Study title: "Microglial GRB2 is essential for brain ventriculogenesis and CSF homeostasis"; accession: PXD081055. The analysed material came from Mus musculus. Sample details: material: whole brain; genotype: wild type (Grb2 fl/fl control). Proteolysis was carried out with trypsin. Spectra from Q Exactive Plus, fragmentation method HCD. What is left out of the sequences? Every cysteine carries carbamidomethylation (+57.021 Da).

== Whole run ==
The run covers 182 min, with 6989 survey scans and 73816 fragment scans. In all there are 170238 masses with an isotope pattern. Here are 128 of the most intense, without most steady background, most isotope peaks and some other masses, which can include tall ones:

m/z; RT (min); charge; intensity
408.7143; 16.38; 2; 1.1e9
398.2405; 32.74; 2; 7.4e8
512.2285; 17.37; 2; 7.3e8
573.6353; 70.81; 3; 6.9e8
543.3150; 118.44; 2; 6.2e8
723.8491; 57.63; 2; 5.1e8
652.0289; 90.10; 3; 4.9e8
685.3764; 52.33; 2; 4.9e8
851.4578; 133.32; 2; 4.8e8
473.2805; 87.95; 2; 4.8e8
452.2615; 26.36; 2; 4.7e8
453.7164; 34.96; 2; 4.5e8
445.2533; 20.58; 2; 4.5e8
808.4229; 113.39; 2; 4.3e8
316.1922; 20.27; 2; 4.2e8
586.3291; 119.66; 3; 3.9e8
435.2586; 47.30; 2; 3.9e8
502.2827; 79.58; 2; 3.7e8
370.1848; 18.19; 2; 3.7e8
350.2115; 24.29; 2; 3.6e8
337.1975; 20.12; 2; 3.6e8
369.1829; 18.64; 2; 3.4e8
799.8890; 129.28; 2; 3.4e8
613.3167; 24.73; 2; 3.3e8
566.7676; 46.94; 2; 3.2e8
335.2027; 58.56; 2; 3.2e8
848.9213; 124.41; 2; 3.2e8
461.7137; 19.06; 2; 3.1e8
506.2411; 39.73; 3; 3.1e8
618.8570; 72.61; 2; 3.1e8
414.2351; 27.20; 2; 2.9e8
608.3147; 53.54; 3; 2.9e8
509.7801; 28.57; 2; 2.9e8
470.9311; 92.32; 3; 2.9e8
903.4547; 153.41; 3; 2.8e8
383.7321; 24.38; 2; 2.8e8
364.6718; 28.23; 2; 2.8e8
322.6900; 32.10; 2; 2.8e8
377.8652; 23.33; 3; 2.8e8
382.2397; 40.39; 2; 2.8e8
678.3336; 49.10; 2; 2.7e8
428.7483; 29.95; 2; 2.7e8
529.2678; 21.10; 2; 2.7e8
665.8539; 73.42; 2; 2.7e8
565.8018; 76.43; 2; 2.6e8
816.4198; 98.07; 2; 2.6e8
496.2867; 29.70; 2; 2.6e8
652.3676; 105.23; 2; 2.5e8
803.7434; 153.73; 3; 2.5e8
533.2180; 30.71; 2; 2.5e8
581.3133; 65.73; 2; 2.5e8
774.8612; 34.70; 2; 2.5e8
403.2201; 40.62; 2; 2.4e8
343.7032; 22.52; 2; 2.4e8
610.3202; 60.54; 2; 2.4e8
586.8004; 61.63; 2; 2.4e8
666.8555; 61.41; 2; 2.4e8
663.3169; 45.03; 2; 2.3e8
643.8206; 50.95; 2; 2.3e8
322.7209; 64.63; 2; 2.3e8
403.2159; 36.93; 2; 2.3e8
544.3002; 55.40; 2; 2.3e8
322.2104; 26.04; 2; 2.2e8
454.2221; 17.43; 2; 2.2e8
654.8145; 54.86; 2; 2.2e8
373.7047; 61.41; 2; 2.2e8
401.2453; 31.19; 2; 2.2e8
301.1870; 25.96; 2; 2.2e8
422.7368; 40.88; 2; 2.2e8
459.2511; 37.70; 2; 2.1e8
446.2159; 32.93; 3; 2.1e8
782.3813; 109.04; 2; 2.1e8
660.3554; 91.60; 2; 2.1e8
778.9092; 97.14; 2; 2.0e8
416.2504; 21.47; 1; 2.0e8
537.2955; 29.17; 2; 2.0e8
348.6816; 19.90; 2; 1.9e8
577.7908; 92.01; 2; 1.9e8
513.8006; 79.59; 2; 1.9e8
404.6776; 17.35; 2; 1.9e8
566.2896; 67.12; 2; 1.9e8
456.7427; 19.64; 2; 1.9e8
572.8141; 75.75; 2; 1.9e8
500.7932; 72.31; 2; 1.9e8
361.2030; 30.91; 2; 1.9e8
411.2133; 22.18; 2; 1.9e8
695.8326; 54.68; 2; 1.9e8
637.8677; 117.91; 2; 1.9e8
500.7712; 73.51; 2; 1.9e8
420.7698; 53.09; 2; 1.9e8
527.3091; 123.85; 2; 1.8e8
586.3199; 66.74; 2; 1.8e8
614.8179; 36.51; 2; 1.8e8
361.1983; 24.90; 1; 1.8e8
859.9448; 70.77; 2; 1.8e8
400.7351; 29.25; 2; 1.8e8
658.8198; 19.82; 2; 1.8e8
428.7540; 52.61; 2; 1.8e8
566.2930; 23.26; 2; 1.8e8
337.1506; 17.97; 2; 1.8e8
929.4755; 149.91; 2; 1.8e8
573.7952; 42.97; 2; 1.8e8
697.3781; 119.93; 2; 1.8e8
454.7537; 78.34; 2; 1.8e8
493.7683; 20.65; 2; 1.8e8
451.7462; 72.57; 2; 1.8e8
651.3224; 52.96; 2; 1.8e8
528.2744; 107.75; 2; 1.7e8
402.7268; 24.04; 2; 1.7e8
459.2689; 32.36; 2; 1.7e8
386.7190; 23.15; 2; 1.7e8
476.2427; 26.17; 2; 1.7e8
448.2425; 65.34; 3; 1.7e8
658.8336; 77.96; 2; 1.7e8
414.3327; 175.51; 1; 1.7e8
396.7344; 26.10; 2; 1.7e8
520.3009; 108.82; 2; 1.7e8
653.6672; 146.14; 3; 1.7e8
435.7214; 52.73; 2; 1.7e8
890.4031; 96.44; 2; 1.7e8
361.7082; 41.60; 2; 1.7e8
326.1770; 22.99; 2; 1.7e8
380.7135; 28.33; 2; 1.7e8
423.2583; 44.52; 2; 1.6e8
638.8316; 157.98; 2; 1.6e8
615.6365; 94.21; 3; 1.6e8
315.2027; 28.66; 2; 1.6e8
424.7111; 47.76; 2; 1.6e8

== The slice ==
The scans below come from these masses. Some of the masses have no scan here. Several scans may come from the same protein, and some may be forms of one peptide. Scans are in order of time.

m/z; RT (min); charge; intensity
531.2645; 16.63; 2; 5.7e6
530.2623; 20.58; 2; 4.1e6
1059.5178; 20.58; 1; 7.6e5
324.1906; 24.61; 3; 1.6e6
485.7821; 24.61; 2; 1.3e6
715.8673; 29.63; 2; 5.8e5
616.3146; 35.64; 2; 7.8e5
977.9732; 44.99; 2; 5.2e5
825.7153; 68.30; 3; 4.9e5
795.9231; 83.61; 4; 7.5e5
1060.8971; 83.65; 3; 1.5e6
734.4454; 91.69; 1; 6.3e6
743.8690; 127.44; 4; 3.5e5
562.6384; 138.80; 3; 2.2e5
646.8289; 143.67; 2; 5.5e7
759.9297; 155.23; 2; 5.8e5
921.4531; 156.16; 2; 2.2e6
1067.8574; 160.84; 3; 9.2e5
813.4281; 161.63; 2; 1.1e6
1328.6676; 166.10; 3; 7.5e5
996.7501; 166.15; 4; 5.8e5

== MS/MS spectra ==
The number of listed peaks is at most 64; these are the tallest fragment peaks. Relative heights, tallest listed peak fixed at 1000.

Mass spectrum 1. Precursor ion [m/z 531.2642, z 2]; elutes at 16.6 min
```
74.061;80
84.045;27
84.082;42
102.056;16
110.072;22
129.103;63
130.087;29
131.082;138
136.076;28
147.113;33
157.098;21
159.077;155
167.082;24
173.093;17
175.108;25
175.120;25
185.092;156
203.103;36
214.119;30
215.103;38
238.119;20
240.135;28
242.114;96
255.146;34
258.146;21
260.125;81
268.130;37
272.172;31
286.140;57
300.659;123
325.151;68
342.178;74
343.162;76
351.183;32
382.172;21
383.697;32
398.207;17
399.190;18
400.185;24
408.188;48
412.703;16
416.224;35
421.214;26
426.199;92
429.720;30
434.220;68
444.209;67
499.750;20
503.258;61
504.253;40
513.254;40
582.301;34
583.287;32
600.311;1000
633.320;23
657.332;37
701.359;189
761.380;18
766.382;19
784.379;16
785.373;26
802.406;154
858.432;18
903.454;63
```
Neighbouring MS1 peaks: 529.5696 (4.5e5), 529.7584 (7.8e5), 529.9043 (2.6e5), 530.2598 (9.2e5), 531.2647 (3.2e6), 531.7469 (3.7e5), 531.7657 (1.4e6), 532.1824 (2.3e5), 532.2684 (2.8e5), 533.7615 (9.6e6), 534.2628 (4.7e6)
Candidates:
#1 SATTTPSGSPR (confidence 99%)
Protein: AP2-associated protein kinase 1 (Aak1, Q3UHJ0)
Ions assigned:
175.120 y1
272.172 y2
416.224 y4
503.258 y5
600.311 y6
300.659 y6^2
701.359 y7
351.183 y7^2
802.406 y8
903.454 y9
159.077 b2
260.125 b3
255.146 y2-NH3
342.178 y3-NH3
582.301 y6-H2O
583.287 y6-NH3
785.373 y8-NH3
242.114 b3-H2O
343.162 b4-H2O
444.209 b5-H2O
131.082 a2
157.098 internal PS-CO
167.082 internal PS-H2O
173.093 internal AT
175.108 internal TT-CO
185.092 internal PS
203.103 internal TT
268.130 internal TPS-H2O
286.140 internal TPS
426.199 internal PSGSP
74.061 immonium T

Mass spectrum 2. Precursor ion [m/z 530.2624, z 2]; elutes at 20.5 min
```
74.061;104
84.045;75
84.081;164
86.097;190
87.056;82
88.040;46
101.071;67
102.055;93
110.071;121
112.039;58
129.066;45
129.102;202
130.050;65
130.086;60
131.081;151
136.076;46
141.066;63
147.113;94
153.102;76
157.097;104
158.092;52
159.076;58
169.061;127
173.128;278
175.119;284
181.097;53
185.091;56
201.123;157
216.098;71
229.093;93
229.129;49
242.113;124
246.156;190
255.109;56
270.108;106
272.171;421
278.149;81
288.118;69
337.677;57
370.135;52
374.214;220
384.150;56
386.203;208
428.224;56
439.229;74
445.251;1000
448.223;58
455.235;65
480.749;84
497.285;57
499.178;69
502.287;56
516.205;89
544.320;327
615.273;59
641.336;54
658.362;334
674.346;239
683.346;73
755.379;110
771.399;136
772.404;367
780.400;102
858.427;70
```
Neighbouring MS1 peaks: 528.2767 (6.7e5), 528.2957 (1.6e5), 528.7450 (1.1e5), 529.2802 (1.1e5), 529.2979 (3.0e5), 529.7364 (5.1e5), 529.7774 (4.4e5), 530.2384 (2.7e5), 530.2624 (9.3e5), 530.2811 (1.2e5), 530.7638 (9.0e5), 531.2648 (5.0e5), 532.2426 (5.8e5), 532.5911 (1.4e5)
Candidates:
#1 (ac)-SGTNNVAQAR (confidence 99%)
Protein: Guanine nucleotide-binding protein G(I)/G(S)/G(O) subunit gamma-7 (Gng7, Q61016)
Ions assigned:
175.119 y1
246.156 y2
374.214 y3
445.251 y4
544.320 y5
658.362 y6
772.404 y7
130.050 b1
288.118 b3
516.205 b5
615.273 b6
158.092 y1-NH3
229.129 y2-NH3
428.224 y4-NH3
641.336 y6-NH3
755.379 y7-NH3
169.061 b2-H2O
270.108 b3-H2O
384.150 b4-H2O
499.178 b5-NH3
102.055 a1
159.076 a2
216.098 internal TN
229.093 internal NN
74.061 immonium T
84.045 immonium Q-NH3
87.056 immonium N
101.071 immonium Q

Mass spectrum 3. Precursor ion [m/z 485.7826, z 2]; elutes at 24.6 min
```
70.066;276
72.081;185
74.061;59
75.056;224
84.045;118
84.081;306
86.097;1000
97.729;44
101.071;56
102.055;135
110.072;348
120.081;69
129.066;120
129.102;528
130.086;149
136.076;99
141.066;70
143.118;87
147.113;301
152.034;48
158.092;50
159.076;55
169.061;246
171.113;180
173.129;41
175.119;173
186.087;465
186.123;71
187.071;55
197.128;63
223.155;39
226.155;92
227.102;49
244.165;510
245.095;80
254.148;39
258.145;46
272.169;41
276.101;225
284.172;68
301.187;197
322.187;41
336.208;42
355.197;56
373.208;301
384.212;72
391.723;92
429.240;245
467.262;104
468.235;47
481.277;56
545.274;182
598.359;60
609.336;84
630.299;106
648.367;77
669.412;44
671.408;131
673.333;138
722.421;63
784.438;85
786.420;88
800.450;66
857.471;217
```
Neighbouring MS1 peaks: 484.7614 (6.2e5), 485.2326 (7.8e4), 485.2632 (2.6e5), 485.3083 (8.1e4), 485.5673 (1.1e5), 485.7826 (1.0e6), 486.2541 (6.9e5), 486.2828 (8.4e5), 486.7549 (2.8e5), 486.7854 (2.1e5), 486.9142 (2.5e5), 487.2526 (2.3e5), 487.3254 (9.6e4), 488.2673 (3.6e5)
Candidates:
#1 LGEGKLPEK (confidence 99%)
Protein: AP2-associated protein kinase 1 (Aak1, Q3UHJ0)
Ions assigned:
147.113 y1
373.208 y3
671.408 y6
336.208 y6^2
800.450 y7
857.471 y8
429.240 y8^2
171.113 b2
598.359 b6
129.102 y1-H2O
130.086 y1-NH3
258.145 y2-H2O
355.197 y3-H2O
391.723 y7-H2O^2
467.262 b5-H2O
143.118 a2
70.066 immonium P
84.045 immonium E-H2O
84.081 immonium K-NH3
86.097 immonium L/I
102.055 immonium E

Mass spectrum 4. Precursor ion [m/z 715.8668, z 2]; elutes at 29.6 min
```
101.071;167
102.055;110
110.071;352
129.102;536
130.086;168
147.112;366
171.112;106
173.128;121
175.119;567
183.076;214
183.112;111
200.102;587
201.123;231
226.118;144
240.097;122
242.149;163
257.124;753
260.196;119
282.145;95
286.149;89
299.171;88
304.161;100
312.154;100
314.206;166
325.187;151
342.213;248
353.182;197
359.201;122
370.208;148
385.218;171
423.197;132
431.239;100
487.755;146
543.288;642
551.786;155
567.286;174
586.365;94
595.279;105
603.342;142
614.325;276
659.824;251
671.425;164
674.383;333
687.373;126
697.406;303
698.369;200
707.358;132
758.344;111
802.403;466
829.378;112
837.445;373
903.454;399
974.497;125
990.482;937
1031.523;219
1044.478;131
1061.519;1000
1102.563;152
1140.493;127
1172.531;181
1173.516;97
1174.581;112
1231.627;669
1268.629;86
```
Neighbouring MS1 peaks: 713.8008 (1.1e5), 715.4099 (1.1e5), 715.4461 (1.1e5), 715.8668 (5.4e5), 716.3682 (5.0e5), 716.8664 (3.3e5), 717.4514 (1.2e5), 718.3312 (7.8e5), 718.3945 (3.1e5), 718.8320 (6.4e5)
Candidates:
#1 AQGLASTSTAPSPSR (confidence 99%)
Protein: AN1-type zinc finger protein 2B (Zfand2b, Q91X58)
Ions assigned:
175.119 y1
359.201 y3
543.288 y5
614.325 y6
802.403 y8
903.454 y9
990.482 y10
1061.519 y11
1231.627 y13
200.102 b2
257.124 b3
370.208 b4
183.076 b2-NH3
240.097 b3-NH3
353.182 b4-NH3
342.213 a4
171.112 internal GL
242.149 internal GLA
282.145 internal PSP
299.171 internal QGL
101.071 immonium Q

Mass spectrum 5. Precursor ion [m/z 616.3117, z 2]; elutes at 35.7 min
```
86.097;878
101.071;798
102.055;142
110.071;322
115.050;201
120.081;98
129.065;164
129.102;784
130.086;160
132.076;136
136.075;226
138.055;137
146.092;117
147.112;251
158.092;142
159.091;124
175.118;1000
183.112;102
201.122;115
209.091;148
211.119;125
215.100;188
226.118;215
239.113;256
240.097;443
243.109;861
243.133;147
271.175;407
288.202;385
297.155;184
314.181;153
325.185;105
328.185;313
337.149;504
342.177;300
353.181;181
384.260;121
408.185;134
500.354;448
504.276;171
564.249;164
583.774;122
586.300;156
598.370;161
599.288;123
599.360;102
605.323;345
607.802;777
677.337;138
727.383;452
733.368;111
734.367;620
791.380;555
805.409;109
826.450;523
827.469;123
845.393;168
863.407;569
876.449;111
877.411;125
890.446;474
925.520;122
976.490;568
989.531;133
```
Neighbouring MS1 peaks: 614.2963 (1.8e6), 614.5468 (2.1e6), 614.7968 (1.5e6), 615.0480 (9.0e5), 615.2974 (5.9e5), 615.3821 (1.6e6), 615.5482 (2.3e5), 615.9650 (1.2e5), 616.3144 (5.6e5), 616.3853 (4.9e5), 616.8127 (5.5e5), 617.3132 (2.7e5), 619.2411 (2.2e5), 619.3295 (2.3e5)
Candidates:
#1 GGQVVNLM(ox)NQR (confidence 99%)
Protein: AP2-associated protein kinase 1 (Aak1, Q3UHJ0)
Ions assigned:
175.118 y1
564.249 y4
677.337 y5
791.380 y6
890.446 y7
115.050 b2
243.109 b3
342.177 b4
158.092 y1-NH3
727.383 y6-CH4SO
826.450 y7-CH4SO
925.520 y8-CH4SO
314.181 a4
607.802 p-NH3^2
86.097 immonium L/I
101.071 immonium Q

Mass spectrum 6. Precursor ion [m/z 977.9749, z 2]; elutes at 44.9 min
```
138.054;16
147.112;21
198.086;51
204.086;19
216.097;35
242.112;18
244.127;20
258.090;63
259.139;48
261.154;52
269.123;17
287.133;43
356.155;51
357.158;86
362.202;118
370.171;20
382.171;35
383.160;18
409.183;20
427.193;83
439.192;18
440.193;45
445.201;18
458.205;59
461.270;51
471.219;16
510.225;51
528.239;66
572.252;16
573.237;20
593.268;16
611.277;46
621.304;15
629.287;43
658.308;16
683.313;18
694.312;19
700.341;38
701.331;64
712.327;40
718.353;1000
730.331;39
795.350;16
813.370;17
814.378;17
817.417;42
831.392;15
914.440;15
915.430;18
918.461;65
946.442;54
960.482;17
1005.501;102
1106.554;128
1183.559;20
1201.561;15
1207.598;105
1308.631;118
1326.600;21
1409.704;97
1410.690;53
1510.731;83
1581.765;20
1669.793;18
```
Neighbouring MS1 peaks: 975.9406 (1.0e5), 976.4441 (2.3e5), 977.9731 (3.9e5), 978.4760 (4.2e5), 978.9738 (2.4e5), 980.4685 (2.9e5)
Candidates:
#1 GTGASATTTTTSTVPCVTNK (confidence 99%)
Protein: Poly(rC) binding protein 2 (Pcbp2, A0AAQ4VMQ7)
Ions assigned:
147.112 y1
261.154 y2
362.202 y3
461.270 y4
621.304 y5
718.353 y6
817.417 y7
918.461 y8
1005.501 y9
1106.554 y10
1207.598 y11
1308.631 y12
1409.704 y13
1510.731 y14
1581.765 y15
216.097 b3
287.133 b4
445.201 b6
244.127 y2-NH3
700.341 y6-H2O
701.331 y6-NH3
198.086 b3-H2O
269.123 b4-H2O
356.155 b5-H2O
427.193 b6-H2O
528.239 b7-H2O
629.287 b8-H2O
730.331 b9-H2O
831.392 b10-H2O
259.139 a4
258.090 internal PC
357.158 internal VPC
458.205 internal TVPC

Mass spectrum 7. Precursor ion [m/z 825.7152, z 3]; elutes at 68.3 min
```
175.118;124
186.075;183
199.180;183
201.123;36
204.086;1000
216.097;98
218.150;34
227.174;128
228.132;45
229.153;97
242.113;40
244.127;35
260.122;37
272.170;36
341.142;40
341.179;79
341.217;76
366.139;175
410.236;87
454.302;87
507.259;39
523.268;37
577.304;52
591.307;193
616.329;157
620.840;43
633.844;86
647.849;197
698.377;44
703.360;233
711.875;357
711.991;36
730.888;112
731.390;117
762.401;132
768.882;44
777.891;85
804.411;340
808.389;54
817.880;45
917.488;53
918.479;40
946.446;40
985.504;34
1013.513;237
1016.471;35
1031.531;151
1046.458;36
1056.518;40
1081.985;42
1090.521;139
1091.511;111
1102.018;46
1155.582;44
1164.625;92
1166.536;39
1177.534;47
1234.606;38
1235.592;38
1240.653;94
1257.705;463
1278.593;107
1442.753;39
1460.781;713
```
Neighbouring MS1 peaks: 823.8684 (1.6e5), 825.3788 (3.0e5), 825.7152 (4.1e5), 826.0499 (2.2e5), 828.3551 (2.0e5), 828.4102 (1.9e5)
Candidates:
#1 LLN(HexNAc2Hex5)LTSPEATAK via the M+1 peak (confidence 90%)
Protein: Ectonucleoside triphosphate diphosphohydrolase 2 (Entpd2, O55026)
Ions assigned:
218.150 y2
616.329 y6
703.360 y7
804.411 y8
917.488 y9
1031.531 y10
227.174 b2
341.217 b3
454.302 b4
201.123 y2-NH3
1013.513 y10-H2O
507.259 y10-H2O^2
199.180 a2
186.075 ox HexNAc-H2O
204.086 ox HexNAc
366.139 ox HexHexNAc
730.888 Y1^2
1257.705 Y0
1460.781 Y1
228.132 internal LN
244.127 internal ATA
731.390 Y1^2 13C

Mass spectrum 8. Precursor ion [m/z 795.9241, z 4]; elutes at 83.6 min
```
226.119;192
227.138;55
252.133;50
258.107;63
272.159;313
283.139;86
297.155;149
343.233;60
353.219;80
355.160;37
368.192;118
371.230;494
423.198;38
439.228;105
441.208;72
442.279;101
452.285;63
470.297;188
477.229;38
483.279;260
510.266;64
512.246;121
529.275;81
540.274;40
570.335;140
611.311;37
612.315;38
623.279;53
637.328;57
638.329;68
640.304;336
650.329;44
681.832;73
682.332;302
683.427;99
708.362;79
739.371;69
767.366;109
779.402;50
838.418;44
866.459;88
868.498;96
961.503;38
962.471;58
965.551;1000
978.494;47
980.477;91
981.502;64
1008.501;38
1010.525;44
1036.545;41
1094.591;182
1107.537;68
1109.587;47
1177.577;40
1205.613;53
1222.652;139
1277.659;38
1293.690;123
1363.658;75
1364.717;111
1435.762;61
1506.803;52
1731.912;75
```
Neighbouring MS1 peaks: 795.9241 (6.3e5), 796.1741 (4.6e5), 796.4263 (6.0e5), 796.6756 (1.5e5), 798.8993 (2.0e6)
Candidates:
#1 TAVVVPQSQAQPATAPQAAAAQEPGQIQAPVR (confidence 99%)
Protein: AP2-associated protein kinase 1 (Aak1, Q3UHJ0)
Ions assigned:
442.279 y4
570.335 y5
868.498 y8
965.551 y9
483.279 y9^2
1094.591 y10
1222.652 y11
1293.690 y12
1364.717 y13
1435.762 y14
1506.803 y15
1731.912 y17
866.459 y17^2
1036.545 y21^2
272.159 b3
371.230 b4
470.297 b5
1109.587 b11
353.219 b4-H2O
452.285 b5-H2O
343.233 a4
226.119 internal PQ
258.107 internal QE
283.139 internal PGQ
297.155 internal AQP
355.160 internal QEP
368.192 internal AQPA
439.228 internal PQAAA
441.208 internal PQSQ
510.266 internal PQAAAA
512.246 internal PQSQA
640.304 internal PQSQAQ

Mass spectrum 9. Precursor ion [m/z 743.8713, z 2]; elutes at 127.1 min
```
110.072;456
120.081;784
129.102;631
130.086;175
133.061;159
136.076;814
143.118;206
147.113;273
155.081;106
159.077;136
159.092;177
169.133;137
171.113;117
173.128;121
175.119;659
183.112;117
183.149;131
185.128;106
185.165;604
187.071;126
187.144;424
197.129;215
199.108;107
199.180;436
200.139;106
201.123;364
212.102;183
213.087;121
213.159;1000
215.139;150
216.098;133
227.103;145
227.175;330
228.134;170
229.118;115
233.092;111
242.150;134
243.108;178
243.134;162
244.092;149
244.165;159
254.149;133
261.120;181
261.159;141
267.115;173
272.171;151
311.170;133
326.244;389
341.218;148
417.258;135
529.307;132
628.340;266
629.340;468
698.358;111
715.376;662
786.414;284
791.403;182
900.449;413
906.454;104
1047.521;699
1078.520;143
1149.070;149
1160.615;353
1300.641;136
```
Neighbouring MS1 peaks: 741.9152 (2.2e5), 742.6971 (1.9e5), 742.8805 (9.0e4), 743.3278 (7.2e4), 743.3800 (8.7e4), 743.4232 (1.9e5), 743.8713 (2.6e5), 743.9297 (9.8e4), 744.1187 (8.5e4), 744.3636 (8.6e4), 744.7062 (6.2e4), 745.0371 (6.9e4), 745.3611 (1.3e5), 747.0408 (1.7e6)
Candidates: not identified

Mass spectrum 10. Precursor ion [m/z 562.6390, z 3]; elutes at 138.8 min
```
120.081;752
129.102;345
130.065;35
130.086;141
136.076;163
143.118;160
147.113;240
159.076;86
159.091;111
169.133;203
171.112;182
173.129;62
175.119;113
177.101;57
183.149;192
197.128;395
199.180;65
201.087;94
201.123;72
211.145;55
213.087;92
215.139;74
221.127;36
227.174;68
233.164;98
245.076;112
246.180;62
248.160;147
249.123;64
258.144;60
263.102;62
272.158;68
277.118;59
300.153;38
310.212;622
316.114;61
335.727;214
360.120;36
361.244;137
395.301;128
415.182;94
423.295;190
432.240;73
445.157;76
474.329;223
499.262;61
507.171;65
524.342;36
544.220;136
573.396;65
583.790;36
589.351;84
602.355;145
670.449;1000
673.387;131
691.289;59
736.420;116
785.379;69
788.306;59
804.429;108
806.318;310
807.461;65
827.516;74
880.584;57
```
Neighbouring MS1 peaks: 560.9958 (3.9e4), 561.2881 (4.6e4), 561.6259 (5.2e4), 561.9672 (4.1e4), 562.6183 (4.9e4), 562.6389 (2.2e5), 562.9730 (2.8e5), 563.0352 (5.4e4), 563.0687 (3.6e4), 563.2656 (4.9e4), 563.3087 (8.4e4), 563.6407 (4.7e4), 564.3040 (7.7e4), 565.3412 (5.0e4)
Candidates:
#1 VAEDEFDPIPVLITK (confidence 99%)
Protein: AP2-associated protein kinase 1 (Aak1, Q3UHJ0)
Ions assigned:
147.113 y1
248.160 y2
361.244 y3
474.329 y4
573.396 y5
670.449 y6
335.727 y6^2
880.584 y8
171.112 b2
300.153 b3
415.182 b4
544.220 b5
691.289 b6
806.318 b7
129.102 y1-H2O
130.086 y1-NH3
788.306 b7-H2O
143.118 a2
272.158 a3
169.133 internal PV-CO
183.149 internal PI-CO
197.128 internal PV
199.180 internal LI-CO
201.087 internal AE
211.145 internal PI
213.087 internal DP
215.139 internal IT
227.174 internal LI
245.076 internal ED
249.123 internal EF-CO
263.102 internal FD
277.118 internal EF
310.212 internal IPV
316.114 internal AED
423.295 internal IPVL
445.157 internal AEDE
507.171 internal DEFD
524.342 internal PVLIT
120.081 immonium F

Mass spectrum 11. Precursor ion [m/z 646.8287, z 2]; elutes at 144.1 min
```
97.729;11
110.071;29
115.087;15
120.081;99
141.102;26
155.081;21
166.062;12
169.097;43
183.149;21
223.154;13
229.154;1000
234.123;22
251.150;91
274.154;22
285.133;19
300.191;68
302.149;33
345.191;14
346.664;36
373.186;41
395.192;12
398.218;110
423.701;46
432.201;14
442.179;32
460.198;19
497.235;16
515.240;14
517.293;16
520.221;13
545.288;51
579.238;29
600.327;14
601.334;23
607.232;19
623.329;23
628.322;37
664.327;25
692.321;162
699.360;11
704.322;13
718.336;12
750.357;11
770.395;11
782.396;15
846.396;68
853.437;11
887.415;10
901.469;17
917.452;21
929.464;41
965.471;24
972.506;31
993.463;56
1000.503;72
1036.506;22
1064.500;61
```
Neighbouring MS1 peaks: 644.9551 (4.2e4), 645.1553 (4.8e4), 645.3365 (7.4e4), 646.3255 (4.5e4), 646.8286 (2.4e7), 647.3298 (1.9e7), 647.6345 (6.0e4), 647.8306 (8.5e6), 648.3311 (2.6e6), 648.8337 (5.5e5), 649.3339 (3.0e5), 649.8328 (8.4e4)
Candidates: no confident match

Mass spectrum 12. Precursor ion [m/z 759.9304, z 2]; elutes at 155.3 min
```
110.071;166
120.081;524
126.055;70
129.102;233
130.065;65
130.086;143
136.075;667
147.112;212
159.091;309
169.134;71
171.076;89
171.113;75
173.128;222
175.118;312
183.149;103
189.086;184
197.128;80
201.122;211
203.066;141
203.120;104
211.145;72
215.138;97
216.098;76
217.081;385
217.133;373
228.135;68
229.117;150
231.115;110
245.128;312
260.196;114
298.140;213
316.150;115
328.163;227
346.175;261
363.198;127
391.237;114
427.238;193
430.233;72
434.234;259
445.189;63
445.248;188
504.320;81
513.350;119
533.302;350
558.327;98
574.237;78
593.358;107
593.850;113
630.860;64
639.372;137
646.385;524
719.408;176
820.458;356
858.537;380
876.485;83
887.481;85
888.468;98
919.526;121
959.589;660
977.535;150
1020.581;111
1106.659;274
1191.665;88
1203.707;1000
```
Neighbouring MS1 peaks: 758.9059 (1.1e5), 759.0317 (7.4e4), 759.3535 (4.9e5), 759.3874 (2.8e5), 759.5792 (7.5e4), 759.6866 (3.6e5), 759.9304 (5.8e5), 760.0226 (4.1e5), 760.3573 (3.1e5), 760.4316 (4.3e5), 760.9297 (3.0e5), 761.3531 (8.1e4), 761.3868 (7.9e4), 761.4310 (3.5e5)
Candidates:
#1 DSLPFTVILVASTR (confidence 99%)
Protein: Ras-specific guanine nucleotide-releasing factor 1 (Rasgrf1, P27671)
Ions assigned:
175.118 y1
363.198 y3
434.234 y4
533.302 y5
646.385 y6
858.537 y8
959.589 y9
1106.659 y10
1203.707 y11
203.066 b2
316.150 b3
346.175 y3-NH3
593.358 y11-H2O^2
593.850 y11-NH3^2
298.140 b3-H2O
171.076 internal ST-H2O
171.113 internal VA
173.128 internal SL-CO
183.149 internal LP-CO
189.086 internal ST
201.122 internal SL
211.145 internal LP
217.133 internal PF-CO
245.128 internal PF
558.327 internal PFTVI
120.081 immonium F

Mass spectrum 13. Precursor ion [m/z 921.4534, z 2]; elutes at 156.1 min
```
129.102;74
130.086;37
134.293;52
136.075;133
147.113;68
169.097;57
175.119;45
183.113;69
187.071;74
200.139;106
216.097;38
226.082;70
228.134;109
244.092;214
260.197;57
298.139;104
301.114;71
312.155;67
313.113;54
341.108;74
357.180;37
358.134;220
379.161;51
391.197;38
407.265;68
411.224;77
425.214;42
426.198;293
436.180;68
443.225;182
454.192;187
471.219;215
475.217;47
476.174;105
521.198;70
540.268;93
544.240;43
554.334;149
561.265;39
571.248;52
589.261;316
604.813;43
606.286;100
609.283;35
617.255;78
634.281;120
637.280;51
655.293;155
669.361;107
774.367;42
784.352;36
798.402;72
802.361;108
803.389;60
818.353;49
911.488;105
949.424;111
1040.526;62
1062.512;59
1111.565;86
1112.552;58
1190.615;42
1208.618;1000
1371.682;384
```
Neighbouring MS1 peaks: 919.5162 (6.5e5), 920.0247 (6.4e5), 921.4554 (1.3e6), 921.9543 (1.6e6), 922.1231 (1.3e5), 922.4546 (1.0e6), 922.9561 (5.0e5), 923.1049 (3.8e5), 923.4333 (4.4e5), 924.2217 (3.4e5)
Candidates:
#1 GGENIYPAELEDFFLK (confidence 99%)
Protein: Medium-chain acyl-CoA ligase ACSF2, mitochondrial (Acsf2, Q8VCW8)
Ions assigned:
147.113 y1
260.197 y2
407.265 y3
554.334 y4
669.361 y5
798.402 y6
911.488 y7
1040.526 y8
1111.565 y9
1208.618 y10
604.813 y10^2
1371.682 y11
244.092 b3
358.134 b4
471.219 b5
634.281 b6
129.102 y1-H2O
130.086 y1-NH3
1190.615 y10-H2O
226.082 b3-H2O
341.108 b4-NH3
454.192 b5-NH3
617.255 b6-NH3
216.097 a3
443.225 a5
606.286 a6
169.097 internal PA
187.071 internal GE
200.139 internal NI-CO
228.134 internal NI
298.139 internal PAE
301.114 internal GEN
391.197 internal NIY
411.224 internal PAEL
540.268 internal PAELE
655.293 internal PAELED
136.075 immonium Y

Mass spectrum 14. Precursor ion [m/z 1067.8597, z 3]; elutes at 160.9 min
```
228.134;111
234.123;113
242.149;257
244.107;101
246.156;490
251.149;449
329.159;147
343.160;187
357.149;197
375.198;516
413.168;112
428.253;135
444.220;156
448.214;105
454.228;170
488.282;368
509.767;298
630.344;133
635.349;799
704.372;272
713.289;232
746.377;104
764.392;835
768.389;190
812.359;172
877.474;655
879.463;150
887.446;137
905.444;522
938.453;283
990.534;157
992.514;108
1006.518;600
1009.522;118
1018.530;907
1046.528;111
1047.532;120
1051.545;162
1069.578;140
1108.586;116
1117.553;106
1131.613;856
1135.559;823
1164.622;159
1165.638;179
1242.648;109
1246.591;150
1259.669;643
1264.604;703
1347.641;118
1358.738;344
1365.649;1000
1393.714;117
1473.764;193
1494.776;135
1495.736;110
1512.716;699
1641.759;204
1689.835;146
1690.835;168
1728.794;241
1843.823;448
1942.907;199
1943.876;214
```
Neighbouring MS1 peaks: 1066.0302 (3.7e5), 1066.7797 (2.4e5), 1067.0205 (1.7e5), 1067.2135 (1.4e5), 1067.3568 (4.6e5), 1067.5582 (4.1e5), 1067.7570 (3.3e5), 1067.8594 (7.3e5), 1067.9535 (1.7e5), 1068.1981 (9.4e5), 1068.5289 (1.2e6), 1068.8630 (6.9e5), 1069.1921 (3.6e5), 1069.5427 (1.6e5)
Candidates:
#1 LHPDLQSNLLQVDSEFTEEEIEFLEAR (confidence 99%)
Protein: Glutathione hydrolase 7 (Ggt7, Q99JP7)
Ions assigned:
246.156 y2
375.198 y3
488.282 y4
635.349 y5
764.392 y6
877.474 y7
1006.518 y8
1135.559 y9
1264.604 y10
1365.649 y11
1512.716 y12
1641.759 y13
1728.794 y14
1843.823 y15
251.149 b2
704.372 b6
905.444 b8
1018.530 b9
509.767 b9^2
1131.613 b10
1259.669 b11
630.344 b11^2
1358.738 b12
1473.764 b13
1689.835 b15
746.377 y6-H2O
1117.553 y9-H2O
1246.591 y10-H2O
1347.641 y11-H2O
444.220 b8-H2O^2
1242.648 b11-NH3
990.534 a9
228.134 internal NL
242.149 internal LQ
343.160 internal QVD
454.228 internal PDLQ
1690.835 b15 13C

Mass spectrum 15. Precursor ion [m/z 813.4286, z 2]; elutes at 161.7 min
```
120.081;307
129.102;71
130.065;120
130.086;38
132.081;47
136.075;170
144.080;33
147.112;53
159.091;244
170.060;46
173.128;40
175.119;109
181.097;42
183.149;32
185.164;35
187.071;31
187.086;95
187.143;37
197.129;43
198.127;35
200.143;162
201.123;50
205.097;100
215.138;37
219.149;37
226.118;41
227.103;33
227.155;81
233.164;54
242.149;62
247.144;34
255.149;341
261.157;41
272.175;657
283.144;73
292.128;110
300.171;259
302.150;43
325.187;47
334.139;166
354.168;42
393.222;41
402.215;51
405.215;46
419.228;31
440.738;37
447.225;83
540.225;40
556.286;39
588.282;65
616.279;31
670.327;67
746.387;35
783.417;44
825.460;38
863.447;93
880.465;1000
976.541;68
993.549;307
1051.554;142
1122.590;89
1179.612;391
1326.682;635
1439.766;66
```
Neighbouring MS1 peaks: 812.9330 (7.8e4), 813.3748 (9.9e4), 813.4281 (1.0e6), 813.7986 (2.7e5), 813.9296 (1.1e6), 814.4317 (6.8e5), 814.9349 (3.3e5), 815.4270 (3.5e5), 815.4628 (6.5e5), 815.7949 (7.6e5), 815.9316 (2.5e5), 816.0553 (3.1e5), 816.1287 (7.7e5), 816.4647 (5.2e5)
Candidates:
#1 WLFGELPLNYFAR (confidence 99%)
Protein: TBC1 domain family member 24 (Tbc1d24, Q3UUG6)
Ions assigned:
175.119 y1
393.222 y3
556.286 y4
670.327 y5
783.417 y6
880.465 y7
440.738 y7^2
993.549 y8
1122.590 y9
1179.612 y10
1326.682 y11
1439.766 y12
300.171 b2
746.387 b6
863.447 y7-NH3
272.175 a2
187.071 internal GE
205.097 internal FG
233.164 internal LF-CO
261.157 internal LF
325.187 internal PLN
334.139 internal FGE
447.225 internal LFGE
120.081 immonium F
136.075 immonium Y
159.091 immonium W

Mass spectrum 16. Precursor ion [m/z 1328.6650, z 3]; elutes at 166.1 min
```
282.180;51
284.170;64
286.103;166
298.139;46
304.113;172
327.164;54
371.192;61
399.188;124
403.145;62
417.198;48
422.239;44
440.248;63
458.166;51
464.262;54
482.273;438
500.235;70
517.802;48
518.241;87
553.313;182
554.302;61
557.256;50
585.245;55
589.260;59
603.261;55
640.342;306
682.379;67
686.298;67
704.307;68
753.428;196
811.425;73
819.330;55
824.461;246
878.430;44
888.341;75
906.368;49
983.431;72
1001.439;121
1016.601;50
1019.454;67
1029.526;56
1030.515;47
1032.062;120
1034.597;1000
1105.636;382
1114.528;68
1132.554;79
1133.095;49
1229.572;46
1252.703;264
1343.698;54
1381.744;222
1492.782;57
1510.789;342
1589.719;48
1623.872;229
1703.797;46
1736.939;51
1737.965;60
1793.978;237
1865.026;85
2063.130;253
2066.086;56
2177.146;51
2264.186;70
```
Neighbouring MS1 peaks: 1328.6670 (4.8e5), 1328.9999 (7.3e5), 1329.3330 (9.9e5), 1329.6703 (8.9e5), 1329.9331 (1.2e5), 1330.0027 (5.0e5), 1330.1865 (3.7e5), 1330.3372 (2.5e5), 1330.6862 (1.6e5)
Candidates:
#1 TDSLTGEDSLLDCSLLSNPTAGLLEEFAPIALSAPTHK (confidence 99%)
Protein: AP2-associated protein kinase 1 (Aak1, Q3UHJ0)
Ions assigned:
284.170 y2
482.273 y4
553.313 y5
640.342 y6
753.428 y7
824.461 y8
1034.597 y10
517.802 y10^2
1105.636 y11
1252.703 y12
1381.744 y13
1510.789 y14
1623.872 y15
1736.939 y16
1793.978 y17
1865.026 y18
2063.130 y20
1032.062 y20^2
2177.146 y21
2264.186 y22
304.113 b3
417.198 b4
518.241 b5
704.307 b7
819.330 b8
906.368 b9
1019.454 b10
464.262 y4-H2O
682.379 y13-H2O^2
1492.782 y14-H2O
286.103 b3-H2O
399.188 b4-H2O
500.235 b5-H2O
557.256 b6-H2O
686.298 b7-H2O
1001.439 b10-H2O
1114.528 b11-H2O
282.180 internal API
327.164 internal PTAG
403.145 internal TGED
440.248 internal PTAGL

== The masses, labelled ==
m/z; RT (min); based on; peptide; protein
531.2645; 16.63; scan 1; SATTTPSGSPR; Aak1
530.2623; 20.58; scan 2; (ac)-SGTNNVAQAR; Gng7
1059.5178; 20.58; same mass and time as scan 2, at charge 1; (ac)-SGTNNVAQAR; Gng7
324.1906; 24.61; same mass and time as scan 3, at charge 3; LGEGKLPEK; Aak1
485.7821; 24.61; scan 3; LGEGKLPEK; Aak1
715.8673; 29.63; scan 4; AQGLASTSTAPSPSR; Zfand2b
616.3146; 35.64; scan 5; GGQVVNLM(ox)NQR; Aak1
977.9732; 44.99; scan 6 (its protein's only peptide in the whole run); GTGASATTTTTSTVPCVTNK; Pcbp2 (rests on one peptide)
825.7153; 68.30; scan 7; LLN(HexNAc2Hex5)LTSPEATAK via the M+1 peak; Entpd2
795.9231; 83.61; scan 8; TAVVVPQSQAQPATAPQAAAAQEPGQIQAPVR; Aak1
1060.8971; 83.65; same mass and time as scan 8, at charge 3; TAVVVPQSQAQPATAPQAAAAQEPGQIQAPVR; Aak1
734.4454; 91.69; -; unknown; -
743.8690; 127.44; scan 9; unknown; -
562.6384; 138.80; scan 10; VAEDEFDPIPVLITK; Aak1
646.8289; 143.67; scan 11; unknown; -
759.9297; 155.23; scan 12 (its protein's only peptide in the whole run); DSLPFTVILVASTR; Rasgrf1 (rests on one peptide)
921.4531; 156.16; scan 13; GGENIYPAELEDFFLK; Acsf2
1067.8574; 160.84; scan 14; LHPDLQSNLLQVDSEFTEEEIEFLEAR; Ggt7
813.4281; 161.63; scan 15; WLFGELPLNYFAR; Tbc1d24
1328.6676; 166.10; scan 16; TDSLTGEDSLLDCSLLSNPTAGLLEEFAPIALSAPTHK; Aak1
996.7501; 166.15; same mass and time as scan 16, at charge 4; TDSLTGEDSLLDCSLLSNPTAGLLEEFAPIALSAPTHK; Aak1

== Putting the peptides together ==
- Scans 1, 3, 5, 8, 10 and 16: 6 peptides of AP2-associated protein kinase 1 (Aak1, Q3UHJ0). These scans cover residues 131-141, 565-596, 668-678, 717-725, 854-891 and 911-925 of its 959 residues.